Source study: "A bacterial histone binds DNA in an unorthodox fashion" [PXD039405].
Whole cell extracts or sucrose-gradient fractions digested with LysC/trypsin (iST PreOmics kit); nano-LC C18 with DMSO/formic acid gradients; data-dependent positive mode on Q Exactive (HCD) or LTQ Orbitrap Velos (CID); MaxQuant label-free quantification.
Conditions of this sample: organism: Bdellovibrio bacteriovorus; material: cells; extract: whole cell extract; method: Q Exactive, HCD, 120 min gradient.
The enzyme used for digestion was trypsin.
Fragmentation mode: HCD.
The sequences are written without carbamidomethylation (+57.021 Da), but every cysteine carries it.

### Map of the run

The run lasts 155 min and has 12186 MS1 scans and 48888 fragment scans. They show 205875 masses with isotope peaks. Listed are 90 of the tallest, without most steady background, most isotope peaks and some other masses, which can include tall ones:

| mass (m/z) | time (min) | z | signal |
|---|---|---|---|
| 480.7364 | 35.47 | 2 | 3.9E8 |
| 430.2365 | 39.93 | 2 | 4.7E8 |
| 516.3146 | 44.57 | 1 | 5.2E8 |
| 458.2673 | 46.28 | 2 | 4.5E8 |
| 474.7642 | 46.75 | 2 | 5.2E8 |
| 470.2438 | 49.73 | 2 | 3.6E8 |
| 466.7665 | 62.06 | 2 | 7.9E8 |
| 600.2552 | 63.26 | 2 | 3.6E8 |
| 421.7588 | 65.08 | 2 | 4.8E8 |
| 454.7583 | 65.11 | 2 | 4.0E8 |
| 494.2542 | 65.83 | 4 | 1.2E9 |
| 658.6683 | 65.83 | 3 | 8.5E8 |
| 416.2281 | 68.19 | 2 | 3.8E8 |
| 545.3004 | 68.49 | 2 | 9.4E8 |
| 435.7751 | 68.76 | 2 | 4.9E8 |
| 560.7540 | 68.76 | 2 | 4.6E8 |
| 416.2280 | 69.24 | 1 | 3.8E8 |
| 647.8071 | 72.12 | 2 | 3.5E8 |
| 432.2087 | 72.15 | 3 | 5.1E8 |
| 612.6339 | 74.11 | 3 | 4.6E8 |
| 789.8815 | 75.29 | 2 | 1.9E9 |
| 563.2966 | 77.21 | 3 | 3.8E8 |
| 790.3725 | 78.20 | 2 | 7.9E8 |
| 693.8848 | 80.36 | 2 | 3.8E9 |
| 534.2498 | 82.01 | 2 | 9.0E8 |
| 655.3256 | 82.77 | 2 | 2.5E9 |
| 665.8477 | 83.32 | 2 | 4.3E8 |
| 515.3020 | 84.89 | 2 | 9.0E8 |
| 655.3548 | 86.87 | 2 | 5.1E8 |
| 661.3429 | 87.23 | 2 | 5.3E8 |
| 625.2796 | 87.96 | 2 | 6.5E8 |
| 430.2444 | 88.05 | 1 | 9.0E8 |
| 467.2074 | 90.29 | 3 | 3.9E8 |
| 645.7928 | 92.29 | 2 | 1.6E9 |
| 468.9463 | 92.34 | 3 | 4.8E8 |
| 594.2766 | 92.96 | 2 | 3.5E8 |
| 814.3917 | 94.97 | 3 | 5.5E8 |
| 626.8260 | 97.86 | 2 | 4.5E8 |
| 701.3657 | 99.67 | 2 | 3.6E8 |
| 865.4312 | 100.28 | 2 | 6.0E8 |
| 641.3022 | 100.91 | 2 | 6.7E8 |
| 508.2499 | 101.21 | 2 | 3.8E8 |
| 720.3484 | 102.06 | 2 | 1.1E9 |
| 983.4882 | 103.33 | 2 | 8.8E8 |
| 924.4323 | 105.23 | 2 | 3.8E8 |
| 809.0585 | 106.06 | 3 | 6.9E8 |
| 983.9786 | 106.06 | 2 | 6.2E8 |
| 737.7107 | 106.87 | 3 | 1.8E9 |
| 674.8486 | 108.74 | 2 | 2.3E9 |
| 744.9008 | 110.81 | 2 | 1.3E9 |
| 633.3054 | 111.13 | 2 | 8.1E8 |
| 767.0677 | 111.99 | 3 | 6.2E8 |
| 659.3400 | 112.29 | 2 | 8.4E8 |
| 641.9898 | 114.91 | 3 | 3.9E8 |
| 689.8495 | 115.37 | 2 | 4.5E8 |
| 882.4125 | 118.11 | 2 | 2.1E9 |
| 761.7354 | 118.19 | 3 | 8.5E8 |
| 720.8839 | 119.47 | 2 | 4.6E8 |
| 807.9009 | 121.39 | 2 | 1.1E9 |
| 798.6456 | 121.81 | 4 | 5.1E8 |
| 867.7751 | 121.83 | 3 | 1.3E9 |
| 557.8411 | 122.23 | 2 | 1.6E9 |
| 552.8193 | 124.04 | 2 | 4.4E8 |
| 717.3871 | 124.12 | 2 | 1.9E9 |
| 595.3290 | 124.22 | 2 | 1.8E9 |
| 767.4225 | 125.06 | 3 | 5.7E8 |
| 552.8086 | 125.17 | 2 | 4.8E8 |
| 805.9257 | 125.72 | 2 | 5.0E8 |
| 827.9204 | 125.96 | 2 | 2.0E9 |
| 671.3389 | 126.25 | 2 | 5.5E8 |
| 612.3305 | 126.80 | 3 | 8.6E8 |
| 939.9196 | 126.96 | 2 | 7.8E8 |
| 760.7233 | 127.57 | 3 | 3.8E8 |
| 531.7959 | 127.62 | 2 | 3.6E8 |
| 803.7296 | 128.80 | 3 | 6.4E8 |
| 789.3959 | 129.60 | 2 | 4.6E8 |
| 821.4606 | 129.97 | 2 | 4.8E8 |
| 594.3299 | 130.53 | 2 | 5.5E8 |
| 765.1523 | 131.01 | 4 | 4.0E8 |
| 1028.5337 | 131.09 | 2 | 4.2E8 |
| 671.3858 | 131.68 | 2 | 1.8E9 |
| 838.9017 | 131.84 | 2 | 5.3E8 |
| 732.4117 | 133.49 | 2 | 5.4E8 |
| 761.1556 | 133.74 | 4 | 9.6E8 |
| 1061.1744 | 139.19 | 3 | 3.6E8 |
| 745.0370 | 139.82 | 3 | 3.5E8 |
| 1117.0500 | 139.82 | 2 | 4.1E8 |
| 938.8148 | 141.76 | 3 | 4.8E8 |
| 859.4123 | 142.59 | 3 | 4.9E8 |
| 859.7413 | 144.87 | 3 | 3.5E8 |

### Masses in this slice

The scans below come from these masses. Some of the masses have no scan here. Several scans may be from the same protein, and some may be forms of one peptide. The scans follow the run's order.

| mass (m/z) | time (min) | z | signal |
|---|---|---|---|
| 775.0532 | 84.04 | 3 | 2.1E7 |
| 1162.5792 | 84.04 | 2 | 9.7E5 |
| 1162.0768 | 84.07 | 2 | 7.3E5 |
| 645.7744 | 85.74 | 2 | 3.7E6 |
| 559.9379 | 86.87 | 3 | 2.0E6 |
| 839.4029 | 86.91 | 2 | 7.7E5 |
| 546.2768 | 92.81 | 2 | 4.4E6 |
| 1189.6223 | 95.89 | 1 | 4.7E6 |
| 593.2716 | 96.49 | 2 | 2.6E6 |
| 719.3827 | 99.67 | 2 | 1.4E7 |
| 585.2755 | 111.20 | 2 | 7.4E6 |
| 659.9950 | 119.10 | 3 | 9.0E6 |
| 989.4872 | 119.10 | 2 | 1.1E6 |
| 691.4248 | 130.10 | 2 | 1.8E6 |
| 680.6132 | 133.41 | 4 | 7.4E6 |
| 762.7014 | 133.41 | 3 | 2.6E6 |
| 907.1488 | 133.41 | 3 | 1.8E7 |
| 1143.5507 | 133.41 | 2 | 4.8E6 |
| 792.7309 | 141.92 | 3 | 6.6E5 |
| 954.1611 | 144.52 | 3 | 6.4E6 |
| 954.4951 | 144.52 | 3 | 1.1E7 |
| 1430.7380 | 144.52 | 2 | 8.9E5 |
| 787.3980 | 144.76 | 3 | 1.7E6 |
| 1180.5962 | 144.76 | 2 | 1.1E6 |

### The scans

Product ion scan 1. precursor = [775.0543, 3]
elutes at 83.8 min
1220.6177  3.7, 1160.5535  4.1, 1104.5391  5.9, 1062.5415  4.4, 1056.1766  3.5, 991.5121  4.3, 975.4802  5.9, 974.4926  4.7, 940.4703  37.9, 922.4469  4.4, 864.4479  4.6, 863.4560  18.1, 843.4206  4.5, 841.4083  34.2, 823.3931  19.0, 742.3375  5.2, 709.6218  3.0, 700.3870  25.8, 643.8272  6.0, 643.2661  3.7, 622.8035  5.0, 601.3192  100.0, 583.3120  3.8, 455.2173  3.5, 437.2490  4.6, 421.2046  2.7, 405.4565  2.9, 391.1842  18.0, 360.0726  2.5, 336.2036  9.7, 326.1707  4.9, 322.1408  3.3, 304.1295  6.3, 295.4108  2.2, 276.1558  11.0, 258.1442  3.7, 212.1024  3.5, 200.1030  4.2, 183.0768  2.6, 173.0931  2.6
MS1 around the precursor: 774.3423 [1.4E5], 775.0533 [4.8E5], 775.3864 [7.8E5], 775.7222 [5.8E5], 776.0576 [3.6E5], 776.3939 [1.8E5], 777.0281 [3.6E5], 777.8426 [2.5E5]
Peptide call: VVHTSTSEVYGTAQYVPIDEK - confident, 99%
Identified fragments: 276.1558 (y2+), 391.1842 (y3+), 601.3192 (y5+), 700.3870 (y6+), 863.4560 (y7+), 991.5121 (y8+), 1062.5415 (y9+), 1220.6177 (y11+), 336.2036 (b3+), 437.2490 (b4+), 841.4083 (b8+), 421.2046 (b8++), 940.4703 (b9+), 1160.5535 (b11+), 258.1442 (y2-H2O+), 583.3120 (y5-H2O+), 974.4926 (y8-NH3+), 823.3931 (b8-H2O+), 922.4469 (b9-H2O+), 173.0931 (internal TA), 200.1030 (internal AQ), 304.1295 (internal YGT-H2O), 322.1408 (internal YGT), 326.1707 (internal PID), 455.2173 (internal PIDE)

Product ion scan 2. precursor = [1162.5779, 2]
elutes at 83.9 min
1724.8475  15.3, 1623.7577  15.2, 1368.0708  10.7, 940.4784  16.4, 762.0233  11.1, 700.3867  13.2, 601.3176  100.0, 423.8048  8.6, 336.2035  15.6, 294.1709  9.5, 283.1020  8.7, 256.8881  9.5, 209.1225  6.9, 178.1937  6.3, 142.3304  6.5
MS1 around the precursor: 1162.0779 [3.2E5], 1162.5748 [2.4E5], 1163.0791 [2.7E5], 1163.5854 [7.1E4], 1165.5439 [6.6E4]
Peptide call: VVHTSTSEVYGTAQYVPIDEK isolated at M+1 - tentative, 60%
Identified fragments: 601.3176 (y5+), 700.3867 (y6+), 336.2035 (b3+), 940.4784 (b9+), 1623.7577 (b15+)

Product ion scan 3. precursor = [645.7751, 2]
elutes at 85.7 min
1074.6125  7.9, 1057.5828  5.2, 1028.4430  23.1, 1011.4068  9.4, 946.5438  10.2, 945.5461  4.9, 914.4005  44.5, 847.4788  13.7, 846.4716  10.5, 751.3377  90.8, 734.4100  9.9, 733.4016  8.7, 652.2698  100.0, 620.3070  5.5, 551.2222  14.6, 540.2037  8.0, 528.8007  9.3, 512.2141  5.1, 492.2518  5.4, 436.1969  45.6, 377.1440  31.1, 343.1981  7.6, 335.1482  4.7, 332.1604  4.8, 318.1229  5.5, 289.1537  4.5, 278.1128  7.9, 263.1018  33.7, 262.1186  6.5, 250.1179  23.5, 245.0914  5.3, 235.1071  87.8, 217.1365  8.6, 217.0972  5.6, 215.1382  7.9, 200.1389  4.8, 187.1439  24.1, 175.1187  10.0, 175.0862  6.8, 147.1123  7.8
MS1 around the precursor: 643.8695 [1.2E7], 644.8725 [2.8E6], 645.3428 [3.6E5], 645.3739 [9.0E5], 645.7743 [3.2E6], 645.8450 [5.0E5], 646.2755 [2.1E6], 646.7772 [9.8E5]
Peptide call: DFNYVTDTCR - confident, 99%
Identified fragments: 175.1187 (y1+), 335.1482 (y2+), 436.1969 (y3+), 551.2222 (y4+), 652.2698 (y5+), 751.3377 (y6+), 914.4005 (y7+), 1028.4430 (y8+), 263.1018 (b2+), 377.1440 (b3+), 540.2037 (b4+), 318.1229 (y2-NH3+), 245.0914 (b2-H2O+), 235.1071 (a2+), 512.2141 (a4+), 250.1179 (internal NY-CO), 262.1186 (internal FN), 278.1128 (internal NY)

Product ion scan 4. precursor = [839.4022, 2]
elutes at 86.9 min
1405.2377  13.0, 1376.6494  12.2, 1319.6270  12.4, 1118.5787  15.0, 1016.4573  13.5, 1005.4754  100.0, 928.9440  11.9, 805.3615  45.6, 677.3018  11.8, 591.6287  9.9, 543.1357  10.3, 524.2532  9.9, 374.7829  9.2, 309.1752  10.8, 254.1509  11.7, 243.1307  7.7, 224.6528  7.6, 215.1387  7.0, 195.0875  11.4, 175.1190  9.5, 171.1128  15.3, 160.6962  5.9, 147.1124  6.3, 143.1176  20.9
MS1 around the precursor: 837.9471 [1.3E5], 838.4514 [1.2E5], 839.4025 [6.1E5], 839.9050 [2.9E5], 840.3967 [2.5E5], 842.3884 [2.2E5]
Peptide call: GIMGSNISIQYDSHR - confident, 99%
Identified fragments: 175.1190 (y1+), 677.3018 (y5+), 805.3615 (y6+), 1005.4754 (y8+), 1319.6270 (y11+), 1376.6494 (y12+), 171.1128 (b2+), 143.1176 (a2+)

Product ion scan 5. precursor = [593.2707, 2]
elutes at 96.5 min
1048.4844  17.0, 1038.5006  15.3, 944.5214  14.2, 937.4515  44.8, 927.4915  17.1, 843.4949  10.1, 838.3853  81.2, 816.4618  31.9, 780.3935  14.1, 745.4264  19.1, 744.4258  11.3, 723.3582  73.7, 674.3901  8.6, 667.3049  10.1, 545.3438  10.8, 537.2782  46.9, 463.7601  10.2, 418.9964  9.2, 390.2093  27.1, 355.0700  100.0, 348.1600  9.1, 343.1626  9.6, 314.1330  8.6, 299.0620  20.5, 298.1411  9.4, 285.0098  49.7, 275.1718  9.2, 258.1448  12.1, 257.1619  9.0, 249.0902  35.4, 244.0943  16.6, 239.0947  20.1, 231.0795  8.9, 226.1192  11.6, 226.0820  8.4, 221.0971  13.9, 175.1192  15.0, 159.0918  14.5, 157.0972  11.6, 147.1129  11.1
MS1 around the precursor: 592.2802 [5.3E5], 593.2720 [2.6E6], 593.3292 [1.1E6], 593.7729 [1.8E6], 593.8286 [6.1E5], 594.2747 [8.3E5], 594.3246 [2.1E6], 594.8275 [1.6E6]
Peptide call: M(+15.99)TVDWFSQR - confident, 99%
Identified fragments: 175.1192 (y1+), 390.2093 (y3+), 537.2782 (y4+), 723.3582 (y5+), 838.3853 (y6+), 937.4515 (y7+), 1038.5006 (y8+), 249.0902 (b2+), 348.1600 (b3+), 231.0795 (b2-H2O+), 221.0971 (a2+), 159.0918 (imm(W))

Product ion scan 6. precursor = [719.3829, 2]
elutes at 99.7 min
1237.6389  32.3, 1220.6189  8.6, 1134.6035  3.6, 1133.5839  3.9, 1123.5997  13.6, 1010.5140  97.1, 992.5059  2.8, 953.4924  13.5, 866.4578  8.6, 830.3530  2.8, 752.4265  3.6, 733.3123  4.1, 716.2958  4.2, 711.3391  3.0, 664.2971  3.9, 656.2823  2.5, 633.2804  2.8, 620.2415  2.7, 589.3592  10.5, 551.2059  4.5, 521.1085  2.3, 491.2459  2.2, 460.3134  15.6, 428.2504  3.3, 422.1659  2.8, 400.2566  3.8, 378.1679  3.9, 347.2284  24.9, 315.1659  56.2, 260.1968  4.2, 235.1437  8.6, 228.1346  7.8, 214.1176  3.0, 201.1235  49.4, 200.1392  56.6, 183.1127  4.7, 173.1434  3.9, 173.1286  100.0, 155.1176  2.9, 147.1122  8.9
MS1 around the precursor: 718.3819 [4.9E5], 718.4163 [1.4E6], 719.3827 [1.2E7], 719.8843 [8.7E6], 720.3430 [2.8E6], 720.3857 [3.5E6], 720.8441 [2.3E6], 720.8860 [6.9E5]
Peptide call: TVNIGSNYEISIK - confident, 99%
Identified fragments: 147.1122 (y1+), 260.1968 (y2+), 347.2284 (y3+), 460.3134 (y4+), 589.3592 (y5+), 866.4578 (y7+), 953.4924 (y8+), 1010.5140 (y9+), 1123.5997 (y10+), 1237.6389 (y11+), 201.1235 (b2+), 315.1659 (b3+), 428.2504 (b4+), 992.5059 (y9-H2O+), 1220.6189 (y11-NH3+), 183.1127 (b2-H2O+), 173.1286 (a2+), 400.2566 (a4+), 200.1392 (internal NI-CO), 214.1176 (internal VN), 228.1346 (internal NI), 422.1659 (internal GSNY)

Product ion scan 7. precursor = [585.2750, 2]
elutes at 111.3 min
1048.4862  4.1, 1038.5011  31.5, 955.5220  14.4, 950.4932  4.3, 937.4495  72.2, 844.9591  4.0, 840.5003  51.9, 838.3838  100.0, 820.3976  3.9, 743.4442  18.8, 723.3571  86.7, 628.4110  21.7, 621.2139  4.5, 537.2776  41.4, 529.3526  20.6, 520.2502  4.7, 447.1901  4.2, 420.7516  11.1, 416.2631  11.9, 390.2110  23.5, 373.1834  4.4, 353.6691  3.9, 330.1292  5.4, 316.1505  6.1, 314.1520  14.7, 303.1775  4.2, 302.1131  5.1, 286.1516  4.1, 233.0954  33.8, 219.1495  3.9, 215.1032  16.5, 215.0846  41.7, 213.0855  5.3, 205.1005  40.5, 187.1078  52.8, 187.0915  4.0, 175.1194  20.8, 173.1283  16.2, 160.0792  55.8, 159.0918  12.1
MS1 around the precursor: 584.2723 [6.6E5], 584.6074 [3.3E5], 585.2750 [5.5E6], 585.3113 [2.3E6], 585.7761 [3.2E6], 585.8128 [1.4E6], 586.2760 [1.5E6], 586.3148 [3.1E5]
Compared with scan 5, the neutral mass is about 15.99 Da lighter. Shared peaks include scan 5's y1+, y3+, y4+, y5+, y6+, y7+ and y8+. Moved by the same mass: scan 5's b2+ to 233.0954.
Peptide call: MTVDWFSQR - confident, 99%
Identified fragments: 175.1194 (y1+), 303.1775 (y2+), 390.2110 (y3+), 537.2776 (y4+), 723.3571 (y5+), 838.3838 (y6+), 937.4495 (y7+), 1038.5011 (y8+), 233.0954 (b2+), 447.1901 (b4+), 286.1516 (y2-NH3+), 373.1834 (y3-NH3+), 520.2502 (y4-NH3+), 353.6691 (y5-NH3++), 215.0846 (b2-H2O+), 314.1520 (b3-H2O+), 205.1005 (a2+), 302.1131 (internal DW), 316.1505 (internal TVD), 159.0918 (imm(W))
Likely also present: DVDPDVLLQR [z=2] - 215.1032 (b2+), 330.1292 (b3+), 416.2631 (y3+), 628.4110 (y5+), 743.4442 (y6+), 955.5220 (y8+)

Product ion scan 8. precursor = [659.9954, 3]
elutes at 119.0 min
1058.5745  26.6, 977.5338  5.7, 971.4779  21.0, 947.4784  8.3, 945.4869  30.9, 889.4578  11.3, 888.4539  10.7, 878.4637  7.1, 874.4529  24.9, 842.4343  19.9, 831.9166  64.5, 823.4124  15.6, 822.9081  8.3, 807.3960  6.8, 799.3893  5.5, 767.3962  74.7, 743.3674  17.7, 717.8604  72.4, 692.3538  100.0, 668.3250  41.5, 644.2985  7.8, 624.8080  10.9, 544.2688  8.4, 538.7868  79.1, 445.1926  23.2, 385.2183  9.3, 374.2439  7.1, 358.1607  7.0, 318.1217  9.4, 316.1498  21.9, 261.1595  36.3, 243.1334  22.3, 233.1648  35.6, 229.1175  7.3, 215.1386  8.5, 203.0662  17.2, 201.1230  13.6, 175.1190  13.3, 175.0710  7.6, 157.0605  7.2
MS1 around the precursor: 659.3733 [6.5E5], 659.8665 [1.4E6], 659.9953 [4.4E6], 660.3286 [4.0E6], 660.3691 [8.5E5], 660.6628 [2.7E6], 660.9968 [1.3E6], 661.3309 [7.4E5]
Peptide call: SDIEVVSGDIRDPFLCR - confident, 99%
Identified fragments: 175.1190 (y1+), 692.3538 (y5+), 538.7868 (y8++), 624.8080 (y10++), 668.3250 (y11++), 717.8604 (y12++), 767.3962 (y13++), 831.9166 (y14++), 888.4539 (y15++), 203.0662 (b2+), 316.1498 (b3+), 445.1926 (b4+), 318.1217 (y2-NH3+), 822.9081 (y14-H2O++), 175.0710 (a2+), 201.1230 (internal DI-CO), 215.1386 (internal IE-CO), 229.1175 (internal DI), 243.1334 (internal IE), 358.1607 (internal DIE), 385.2183 (internal DIR), 823.4124 (y14-H2O++ isotope)
Likely also present: IFIAGADIEEIK [z=2] - 261.1595 (b2+), 374.2439 (b3+), 874.4529 (y8+), 945.4869 (y9+), 1058.5745 (y10+)

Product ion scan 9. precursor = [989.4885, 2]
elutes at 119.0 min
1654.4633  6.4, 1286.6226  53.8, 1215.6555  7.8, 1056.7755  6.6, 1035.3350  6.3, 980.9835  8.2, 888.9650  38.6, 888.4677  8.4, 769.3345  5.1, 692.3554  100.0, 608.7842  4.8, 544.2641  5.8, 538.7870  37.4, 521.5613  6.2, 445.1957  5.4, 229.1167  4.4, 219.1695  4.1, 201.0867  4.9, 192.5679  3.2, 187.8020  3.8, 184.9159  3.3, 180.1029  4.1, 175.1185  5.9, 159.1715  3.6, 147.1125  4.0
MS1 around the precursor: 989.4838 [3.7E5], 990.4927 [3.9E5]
Same neutral mass as scan 8, at another charge and at about the same time. Shared peaks include that scan's b4+, y1+, y5+, y8++ and y15++.
Peptide call: SDIEVVSGDIRDPFLCR - fairly confident, 90%
Identified fragments: 175.1185 (y1+), 692.3554 (y5+), 538.7870 (y8++), 888.4677 (y15++), 445.1957 (b4+), 544.2641 (b5+), 1286.6226 (b12+), 980.9835 (p-NH3++), 229.1167 (internal DI)

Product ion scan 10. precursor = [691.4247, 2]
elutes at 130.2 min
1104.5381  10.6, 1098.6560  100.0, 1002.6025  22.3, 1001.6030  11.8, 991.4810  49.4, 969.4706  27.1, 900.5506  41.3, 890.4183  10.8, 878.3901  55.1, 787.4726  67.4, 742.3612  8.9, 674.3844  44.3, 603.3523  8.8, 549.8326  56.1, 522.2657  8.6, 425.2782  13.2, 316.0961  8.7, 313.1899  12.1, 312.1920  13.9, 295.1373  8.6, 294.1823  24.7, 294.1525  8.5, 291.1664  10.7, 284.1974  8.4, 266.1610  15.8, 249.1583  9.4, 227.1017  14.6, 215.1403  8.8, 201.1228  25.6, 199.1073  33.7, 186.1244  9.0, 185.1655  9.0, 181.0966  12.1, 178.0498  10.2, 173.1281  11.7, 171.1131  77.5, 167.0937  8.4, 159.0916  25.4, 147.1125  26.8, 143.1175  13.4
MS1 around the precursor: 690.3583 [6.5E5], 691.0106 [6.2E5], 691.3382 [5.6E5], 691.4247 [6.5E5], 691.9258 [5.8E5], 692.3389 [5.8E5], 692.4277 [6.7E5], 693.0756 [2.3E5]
Peptide call: AVIPTIIAQIASGK - confident, 99%
Identified fragments: 147.1125 (y1+), 291.1664 (y3+), 603.3523 (y6+), 674.3844 (y7+), 787.4726 (y8+), 900.5506 (y9+), 1001.6030 (y10+), 1098.6560 (y11+), 549.8326 (y11++), 171.1131 (b2+), 284.1974 (b3+), 186.1244 (y2-H2O+), 143.1175 (a2+), 181.0966 (internal PT-H2O), 199.1073 (internal PT), 215.1403 (internal TI), 294.1823 (internal IPT-H2O), 312.1920 (internal IPT), 313.1899 (internal IAQ), 425.2782 (internal IPTI)

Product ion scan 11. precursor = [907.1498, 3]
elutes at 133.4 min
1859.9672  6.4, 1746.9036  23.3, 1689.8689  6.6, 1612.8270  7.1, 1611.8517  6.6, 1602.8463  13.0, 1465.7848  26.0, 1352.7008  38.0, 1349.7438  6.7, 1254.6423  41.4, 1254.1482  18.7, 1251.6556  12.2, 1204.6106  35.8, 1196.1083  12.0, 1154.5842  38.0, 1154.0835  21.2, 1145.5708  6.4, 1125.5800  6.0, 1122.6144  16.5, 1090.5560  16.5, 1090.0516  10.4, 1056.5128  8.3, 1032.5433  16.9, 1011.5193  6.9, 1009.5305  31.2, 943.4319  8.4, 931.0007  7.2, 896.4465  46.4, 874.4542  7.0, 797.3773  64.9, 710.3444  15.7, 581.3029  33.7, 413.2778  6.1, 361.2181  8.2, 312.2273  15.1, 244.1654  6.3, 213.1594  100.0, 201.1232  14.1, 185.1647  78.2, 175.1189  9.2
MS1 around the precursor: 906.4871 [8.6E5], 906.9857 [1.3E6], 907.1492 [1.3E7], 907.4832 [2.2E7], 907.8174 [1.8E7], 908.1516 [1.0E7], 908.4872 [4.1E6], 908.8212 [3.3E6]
Peptide call: VLVTGADGFIGSHLTELLVSEGYSVR - confident, 99%
Identified fragments: 175.1189 (y1+), 361.2181 (y3+), 581.3029 (y5+), 710.3444 (y6+), 797.3773 (y7+), 896.4465 (y8+), 1009.5305 (y9+), 1122.6144 (y10+), 1251.6556 (y11+), 1352.7008 (y12+), 1465.7848 (y13+), 1602.8463 (y14+), 1689.8689 (y15+), 1746.9036 (y16+), 1859.9672 (y17+), 1032.5433 (y19++), 1090.0516 (y20++), 1125.5800 (y21++), 1154.0835 (y22++), 1204.6106 (y23++), 1254.1482 (y24++), 213.1594 (b2+), 312.2273 (b3+), 413.2778 (b4+), 1254.6423 (b13+), 1145.5708 (y22-NH3++), 185.1647 (a2+), 201.1232 (internal VT), 1090.5560 (y20++ isotope), 1154.5842 (y22++ isotope)

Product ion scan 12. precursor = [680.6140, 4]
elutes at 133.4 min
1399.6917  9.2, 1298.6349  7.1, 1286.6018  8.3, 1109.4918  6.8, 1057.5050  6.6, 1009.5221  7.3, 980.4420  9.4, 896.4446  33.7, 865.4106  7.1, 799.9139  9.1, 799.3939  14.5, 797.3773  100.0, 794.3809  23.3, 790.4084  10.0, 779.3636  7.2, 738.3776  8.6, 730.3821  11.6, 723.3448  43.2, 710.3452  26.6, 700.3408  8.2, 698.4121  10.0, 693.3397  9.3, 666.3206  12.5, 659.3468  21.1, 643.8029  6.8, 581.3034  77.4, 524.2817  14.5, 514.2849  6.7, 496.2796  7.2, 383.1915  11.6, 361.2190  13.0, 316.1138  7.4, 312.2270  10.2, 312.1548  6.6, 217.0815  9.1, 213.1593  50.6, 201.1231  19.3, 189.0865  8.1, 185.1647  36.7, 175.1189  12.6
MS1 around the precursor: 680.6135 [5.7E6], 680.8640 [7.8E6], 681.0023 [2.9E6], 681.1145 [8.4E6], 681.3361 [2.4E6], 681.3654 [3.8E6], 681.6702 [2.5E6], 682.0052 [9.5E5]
Same neutral mass as scan 11, at another charge and at about the same time. Shared peaks include scan 11's b3+, y1+, y3+, y5+, y6+, y7+, y8+ and y9+.
Peptide call: VLVTGADGFIGSHLTELLVSEGYSVR - fairly confident, 90%
Identified fragments: 175.1189 (y1+), 361.2190 (y3+), 524.2817 (y4+), 581.3034 (y5+), 710.3452 (y6+), 797.3773 (y7+), 896.4446 (y8+), 1009.5221 (y9+), 213.1593 (b2+), 312.2270 (b3+), 779.3636 (y7-H2O+), 790.4084 (b16-H2O++), 185.1647 (a2+), 189.0865 (internal SE-CO), 201.1231 (internal VT), 217.0815 (internal SE)

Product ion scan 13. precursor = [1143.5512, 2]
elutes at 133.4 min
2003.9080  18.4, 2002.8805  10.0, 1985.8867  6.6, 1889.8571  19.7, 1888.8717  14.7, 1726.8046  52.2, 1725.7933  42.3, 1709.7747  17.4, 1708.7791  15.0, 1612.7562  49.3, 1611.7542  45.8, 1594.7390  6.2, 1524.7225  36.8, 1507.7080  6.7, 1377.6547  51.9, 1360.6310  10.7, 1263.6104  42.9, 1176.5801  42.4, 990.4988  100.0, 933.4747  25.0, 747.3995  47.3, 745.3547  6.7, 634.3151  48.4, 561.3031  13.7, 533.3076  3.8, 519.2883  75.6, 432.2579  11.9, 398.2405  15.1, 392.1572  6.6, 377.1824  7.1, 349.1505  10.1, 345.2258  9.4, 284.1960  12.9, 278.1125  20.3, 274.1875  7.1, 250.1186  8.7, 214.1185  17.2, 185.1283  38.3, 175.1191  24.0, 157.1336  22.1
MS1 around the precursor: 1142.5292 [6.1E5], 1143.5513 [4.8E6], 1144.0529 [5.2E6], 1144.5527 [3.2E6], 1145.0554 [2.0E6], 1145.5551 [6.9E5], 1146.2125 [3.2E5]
Peptide call: ALVNYNSFNSWGWLDSSAVR - confident, 99%
Identified fragments: 175.1191 (y1+), 274.1875 (y2+), 345.2258 (y3+), 432.2579 (y4+), 519.2883 (y5+), 634.3151 (y6+), 747.3995 (y7+), 933.4747 (y8+), 990.4988 (y9+), 1176.5801 (y10+), 1263.6104 (y11+), 1377.6547 (y12+), 1524.7225 (y13+), 1611.7542 (y14+), 1725.7933 (y15+), 1888.8717 (y16+), 185.1283 (b2+), 284.1960 (b3+), 398.2405 (b4+), 561.3031 (b5+), 1360.6310 (y12-NH3+), 1507.7080 (y13-NH3+), 1594.7390 (y14-NH3+), 1708.7791 (y15-NH3+), 1985.8867 (y17-NH3+), 745.3547 (b7-NH3+), 157.1336 (a2+), 533.3076 (a5+), 214.1185 (internal VN), 250.1186 (internal NY-CO), 278.1125 (internal NY), 349.1505 (internal NSF), 377.1824 (internal VNY), 392.1572 (internal NYN), 1612.7562 (y14+ isotope), 1709.7747 (y15-NH3+ isotope), 1726.8046 (y15+ isotope)

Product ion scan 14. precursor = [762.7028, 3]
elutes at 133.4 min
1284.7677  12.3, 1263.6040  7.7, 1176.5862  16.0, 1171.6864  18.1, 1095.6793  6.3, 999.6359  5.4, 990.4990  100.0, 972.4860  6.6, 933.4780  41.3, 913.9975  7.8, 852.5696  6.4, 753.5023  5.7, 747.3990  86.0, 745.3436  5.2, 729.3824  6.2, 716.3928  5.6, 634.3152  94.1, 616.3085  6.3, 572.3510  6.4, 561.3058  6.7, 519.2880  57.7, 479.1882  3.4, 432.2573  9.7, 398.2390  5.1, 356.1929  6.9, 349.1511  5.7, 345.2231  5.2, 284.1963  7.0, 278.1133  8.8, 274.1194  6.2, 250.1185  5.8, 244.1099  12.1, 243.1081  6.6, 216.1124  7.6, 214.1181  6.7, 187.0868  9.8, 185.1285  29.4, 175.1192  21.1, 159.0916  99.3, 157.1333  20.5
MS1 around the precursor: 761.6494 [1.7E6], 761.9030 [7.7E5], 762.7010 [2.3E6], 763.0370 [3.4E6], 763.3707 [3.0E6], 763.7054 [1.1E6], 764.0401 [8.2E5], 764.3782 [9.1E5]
The same neutral mass as scan 13, in a different charge state and at about the same time. The peaks in common include scan 13's y4+, y5+, y6+, y7+, y8+, y9+, y10+ and y11+.
Peptide call: ALVNYNSFNSWGWLDSSAVR - confident, 99%
Identified fragments: 175.1192 (y1+), 345.2231 (y3+), 432.2573 (y4+), 519.2880 (y5+), 634.3152 (y6+), 747.3990 (y7+), 933.4780 (y8+), 990.4990 (y9+), 1176.5862 (y10+), 1263.6040 (y11+), 185.1285 (b2+), 284.1963 (b3+), 398.2390 (b4+), 561.3058 (b5+), 616.3085 (y6-H2O+), 729.3824 (y7-H2O+), 972.4860 (y9-H2O+), 745.3436 (b7-NH3+), 157.1333 (a2+), 214.1181 (internal VN), 216.1124 (internal WG-CO), 244.1099 (internal WG), 250.1185 (internal NY-CO), 274.1194 (internal SW), 278.1133 (internal NY), 349.1511 (internal NSF), 479.1882 (internal NYNS), 159.0916 (imm(W))

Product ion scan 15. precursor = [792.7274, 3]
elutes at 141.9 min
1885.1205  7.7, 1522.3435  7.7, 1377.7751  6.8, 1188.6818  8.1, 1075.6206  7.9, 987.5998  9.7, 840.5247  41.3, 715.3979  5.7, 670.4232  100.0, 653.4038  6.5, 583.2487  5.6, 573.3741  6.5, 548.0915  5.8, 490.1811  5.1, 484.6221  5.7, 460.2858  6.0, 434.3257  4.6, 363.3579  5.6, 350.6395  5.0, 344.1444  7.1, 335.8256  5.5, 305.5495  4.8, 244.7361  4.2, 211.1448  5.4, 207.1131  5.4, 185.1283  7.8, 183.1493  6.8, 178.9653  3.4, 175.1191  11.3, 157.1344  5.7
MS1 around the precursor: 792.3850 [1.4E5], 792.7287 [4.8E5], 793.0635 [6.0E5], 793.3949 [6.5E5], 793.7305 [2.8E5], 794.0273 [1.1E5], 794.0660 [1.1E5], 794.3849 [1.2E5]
Peptide call: IASDAM(+15.99)AMSFFNSFGLPLTIAR - tentative, 45%; alternatively IASDAMAM(+15.99)SFFNSFGLPLTIAR - tentative, 45%
Positional isomers that this scan does not fully resolve.
Identified fragments, taking the likeliest candidate: 175.1191 (y1+), 460.2858 (y4+), 573.3741 (y5+), 670.4232 (y6+), 840.5247 (y8+), 987.5998 (y9+), 1188.6818 (y11+), 185.1283 (b2+), 653.4038 (y6-NH3+), 157.1344 (a2+), 183.1493 (internal LP-CO), 211.1448 (internal LP)

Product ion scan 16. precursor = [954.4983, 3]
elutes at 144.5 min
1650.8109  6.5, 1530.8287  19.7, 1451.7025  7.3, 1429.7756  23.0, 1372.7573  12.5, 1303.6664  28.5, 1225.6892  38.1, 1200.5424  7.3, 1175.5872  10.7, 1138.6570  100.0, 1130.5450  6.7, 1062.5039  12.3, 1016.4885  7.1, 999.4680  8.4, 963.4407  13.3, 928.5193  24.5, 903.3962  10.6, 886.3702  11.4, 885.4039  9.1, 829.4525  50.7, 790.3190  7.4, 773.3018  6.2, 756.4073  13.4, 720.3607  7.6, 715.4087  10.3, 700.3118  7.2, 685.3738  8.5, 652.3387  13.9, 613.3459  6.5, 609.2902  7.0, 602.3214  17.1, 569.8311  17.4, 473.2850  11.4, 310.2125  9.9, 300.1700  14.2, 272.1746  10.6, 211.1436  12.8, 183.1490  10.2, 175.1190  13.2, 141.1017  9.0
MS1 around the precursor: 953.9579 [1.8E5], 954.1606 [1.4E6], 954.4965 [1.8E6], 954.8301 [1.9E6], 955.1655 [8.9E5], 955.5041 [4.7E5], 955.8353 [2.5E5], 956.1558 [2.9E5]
Peptide call: LWCDNTLINSLTGFSPLVNIEQGLR isolated at M+1 - confident, 99%
Identified fragments: 175.1190 (y1+), 473.2850 (y4+), 602.3214 (y5+), 715.4087 (y6+), 829.4525 (y7+), 928.5193 (y8+), 1138.6570 (y10+), 569.8311 (y10++), 1225.6892 (y11+), 613.3459 (y11++), 1372.7573 (y12+), 1429.7756 (y13+), 1530.8287 (y14+), 300.1700 (b2+), 790.3190 (b6+), 903.3962 (b7+), 1016.4885 (b8+), 886.3702 (b7-NH3+), 999.4680 (b8-NH3+), 1200.5424 (b10-NH3+), 272.1746 (a2+), 183.1490 (internal PL-CO), 211.1436 (internal PL), 310.2125 (internal PLV)

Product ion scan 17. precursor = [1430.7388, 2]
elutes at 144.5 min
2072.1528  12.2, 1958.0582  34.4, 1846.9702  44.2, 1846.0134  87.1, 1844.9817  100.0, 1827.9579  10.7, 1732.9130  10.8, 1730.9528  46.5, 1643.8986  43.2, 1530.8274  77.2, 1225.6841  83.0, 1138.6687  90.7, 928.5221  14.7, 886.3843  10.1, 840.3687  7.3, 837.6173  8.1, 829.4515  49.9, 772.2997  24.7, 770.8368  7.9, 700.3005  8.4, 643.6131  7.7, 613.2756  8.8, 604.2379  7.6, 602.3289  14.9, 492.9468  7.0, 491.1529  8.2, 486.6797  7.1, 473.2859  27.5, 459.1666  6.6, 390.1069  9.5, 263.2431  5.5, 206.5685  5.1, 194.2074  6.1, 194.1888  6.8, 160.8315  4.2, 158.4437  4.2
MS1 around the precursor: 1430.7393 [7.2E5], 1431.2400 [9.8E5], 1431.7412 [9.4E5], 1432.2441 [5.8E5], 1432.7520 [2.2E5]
Peptide call: LWCDNTLINSLTGFSPLVNIEQGLR - fairly confident, 90%
Identified fragments: 473.2859 (y4+), 602.3289 (y5+), 829.4515 (y7+), 928.5221 (y8+), 1138.6687 (y10+), 1225.6841 (y11+), 1530.8274 (y14+), 1643.8986 (y15+), 1730.9528 (y16+), 1844.9817 (y17+), 1958.0582 (y18+), 1827.9579 (y17-NH3+), 772.2997 (b6-H2O+), 886.3843 (b7-NH3+), 390.1069 (internal CDN), 491.1529 (internal CDNT)

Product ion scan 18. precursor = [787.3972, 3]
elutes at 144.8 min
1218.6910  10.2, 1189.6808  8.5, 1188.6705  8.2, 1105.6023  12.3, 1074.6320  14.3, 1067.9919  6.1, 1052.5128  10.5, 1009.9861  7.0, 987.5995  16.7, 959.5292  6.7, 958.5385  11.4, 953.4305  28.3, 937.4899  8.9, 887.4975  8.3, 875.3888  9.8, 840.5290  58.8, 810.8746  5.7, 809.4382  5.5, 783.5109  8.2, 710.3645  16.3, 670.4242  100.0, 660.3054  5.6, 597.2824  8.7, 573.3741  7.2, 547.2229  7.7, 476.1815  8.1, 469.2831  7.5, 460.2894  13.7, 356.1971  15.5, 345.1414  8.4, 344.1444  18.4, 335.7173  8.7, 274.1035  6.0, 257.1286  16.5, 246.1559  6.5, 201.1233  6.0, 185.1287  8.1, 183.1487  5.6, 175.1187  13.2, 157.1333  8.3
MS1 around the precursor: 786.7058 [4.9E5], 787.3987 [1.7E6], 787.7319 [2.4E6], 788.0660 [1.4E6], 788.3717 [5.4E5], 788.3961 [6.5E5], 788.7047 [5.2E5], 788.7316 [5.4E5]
Peptide call: IASDAMAMSFFNSFGLPLTIAR - confident, 99%
Identified fragments: 175.1187 (y1+), 246.1559 (y2+), 460.2894 (y4+), 573.3741 (y5+), 670.4242 (y6+), 335.7173 (y6++), 783.5109 (y7+), 840.5290 (y8+), 987.5995 (y9+), 1074.6320 (y10+), 1188.6705 (y11+), 185.1287 (b2+), 660.3054 (b7+), 157.1333 (a2+), 274.1035 (internal ASD), 345.1414 (internal ASDA), 1189.6808 (y11+ isotope)

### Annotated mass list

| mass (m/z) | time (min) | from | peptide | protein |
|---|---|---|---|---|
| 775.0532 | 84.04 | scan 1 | VVHTSTSEVYGTAQYVPIDEK | Probable UDP-glucose 4-epimerase (Q6MMF5) |
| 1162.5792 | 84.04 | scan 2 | VVHTSTSEVYGTAQYVPIDEK isolated at M+1 (uncertain) | Probable UDP-glucose 4-epimerase (Q6MMF5), if the peptide is right |
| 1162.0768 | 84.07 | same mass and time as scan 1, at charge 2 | VVHTSTSEVYGTAQYVPIDEK | Probable UDP-glucose 4-epimerase (Q6MMF5) |
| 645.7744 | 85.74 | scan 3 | DFNYVTDTCR | Probable UDP-glucose 4-epimerase (Q6MMF5) |
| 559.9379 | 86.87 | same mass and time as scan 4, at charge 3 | GIMGSNISIQYDSHR | Probable UDP-glucose 4-epimerase (Q6MMF5) |
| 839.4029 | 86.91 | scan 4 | GIMGSNISIQYDSHR | Probable UDP-glucose 4-epimerase (Q6MMF5) |
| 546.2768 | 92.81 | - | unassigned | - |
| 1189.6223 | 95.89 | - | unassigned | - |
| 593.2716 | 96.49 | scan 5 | M(+15.99)TVDWFSQR | Probable UDP-glucose 4-epimerase (Q6MMF5) |
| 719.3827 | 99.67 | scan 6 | TVNIGSNYEISIK | Probable UDP-glucose 4-epimerase (Q6MMF5) |
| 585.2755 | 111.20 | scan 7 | MTVDWFSQR | Probable UDP-glucose 4-epimerase (Q6MMF5) |
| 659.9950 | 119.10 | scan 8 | SDIEVVSGDIRDPFLCR | Probable UDP-glucose 4-epimerase (Q6MMF5) |
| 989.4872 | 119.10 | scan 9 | SDIEVVSGDIRDPFLCR | Probable UDP-glucose 4-epimerase (Q6MMF5) |
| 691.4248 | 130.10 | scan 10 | AVIPTIIAQIASGK | Probable UDP-glucose 4-epimerase (Q6MMF5) |
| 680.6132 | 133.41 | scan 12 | VLVTGADGFIGSHLTELLVSEGYSVR | Probable UDP-glucose 4-epimerase (Q6MMF5) |
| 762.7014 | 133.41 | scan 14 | ALVNYNSFNSWGWLDSSAVR | Probable UDP-glucose 4-epimerase (Q6MMF5) |
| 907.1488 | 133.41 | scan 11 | VLVTGADGFIGSHLTELLVSEGYSVR | Probable UDP-glucose 4-epimerase (Q6MMF5) |
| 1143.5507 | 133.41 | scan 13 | ALVNYNSFNSWGWLDSSAVR | Probable UDP-glucose 4-epimerase (Q6MMF5) |
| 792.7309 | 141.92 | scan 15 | IASDAM(+15.99)AMSFFNSFGLPLTIAR (site uncertain) | Probable UDP-glucose 4-epimerase (Q6MMF5) |
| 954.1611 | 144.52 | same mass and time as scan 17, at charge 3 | LWCDNTLINSLTGFSPLVNIEQGLR | Probable UDP-glucose 4-epimerase (Q6MMF5) |
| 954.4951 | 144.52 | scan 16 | LWCDNTLINSLTGFSPLVNIEQGLR isolated at M+1 | Probable UDP-glucose 4-epimerase (Q6MMF5) |
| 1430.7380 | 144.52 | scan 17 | LWCDNTLINSLTGFSPLVNIEQGLR | Probable UDP-glucose 4-epimerase (Q6MMF5) |
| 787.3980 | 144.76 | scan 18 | IASDAMAMSFFNSFGLPLTIAR | Probable UDP-glucose 4-epimerase (Q6MMF5) |
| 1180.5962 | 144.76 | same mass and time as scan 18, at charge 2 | IASDAMAMSFFNSFGLPLTIAR | Probable UDP-glucose 4-epimerase (Q6MMF5) |

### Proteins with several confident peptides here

- Scans 1, 3, 4, 5, 6, 7, 8, 9, 10, 11, 12, 13, 14, 15, 16, 17 and 18: 11 peptides of Probable UDP-glucose 4-epimerase (Bd1678, Q6MMF5). These scans cover residues 5-67, 118-138, 152-173, 186-199, 212-221, 236-248, 256-270 and 281-314 of its 327 residues. Scan 2 may belong here too.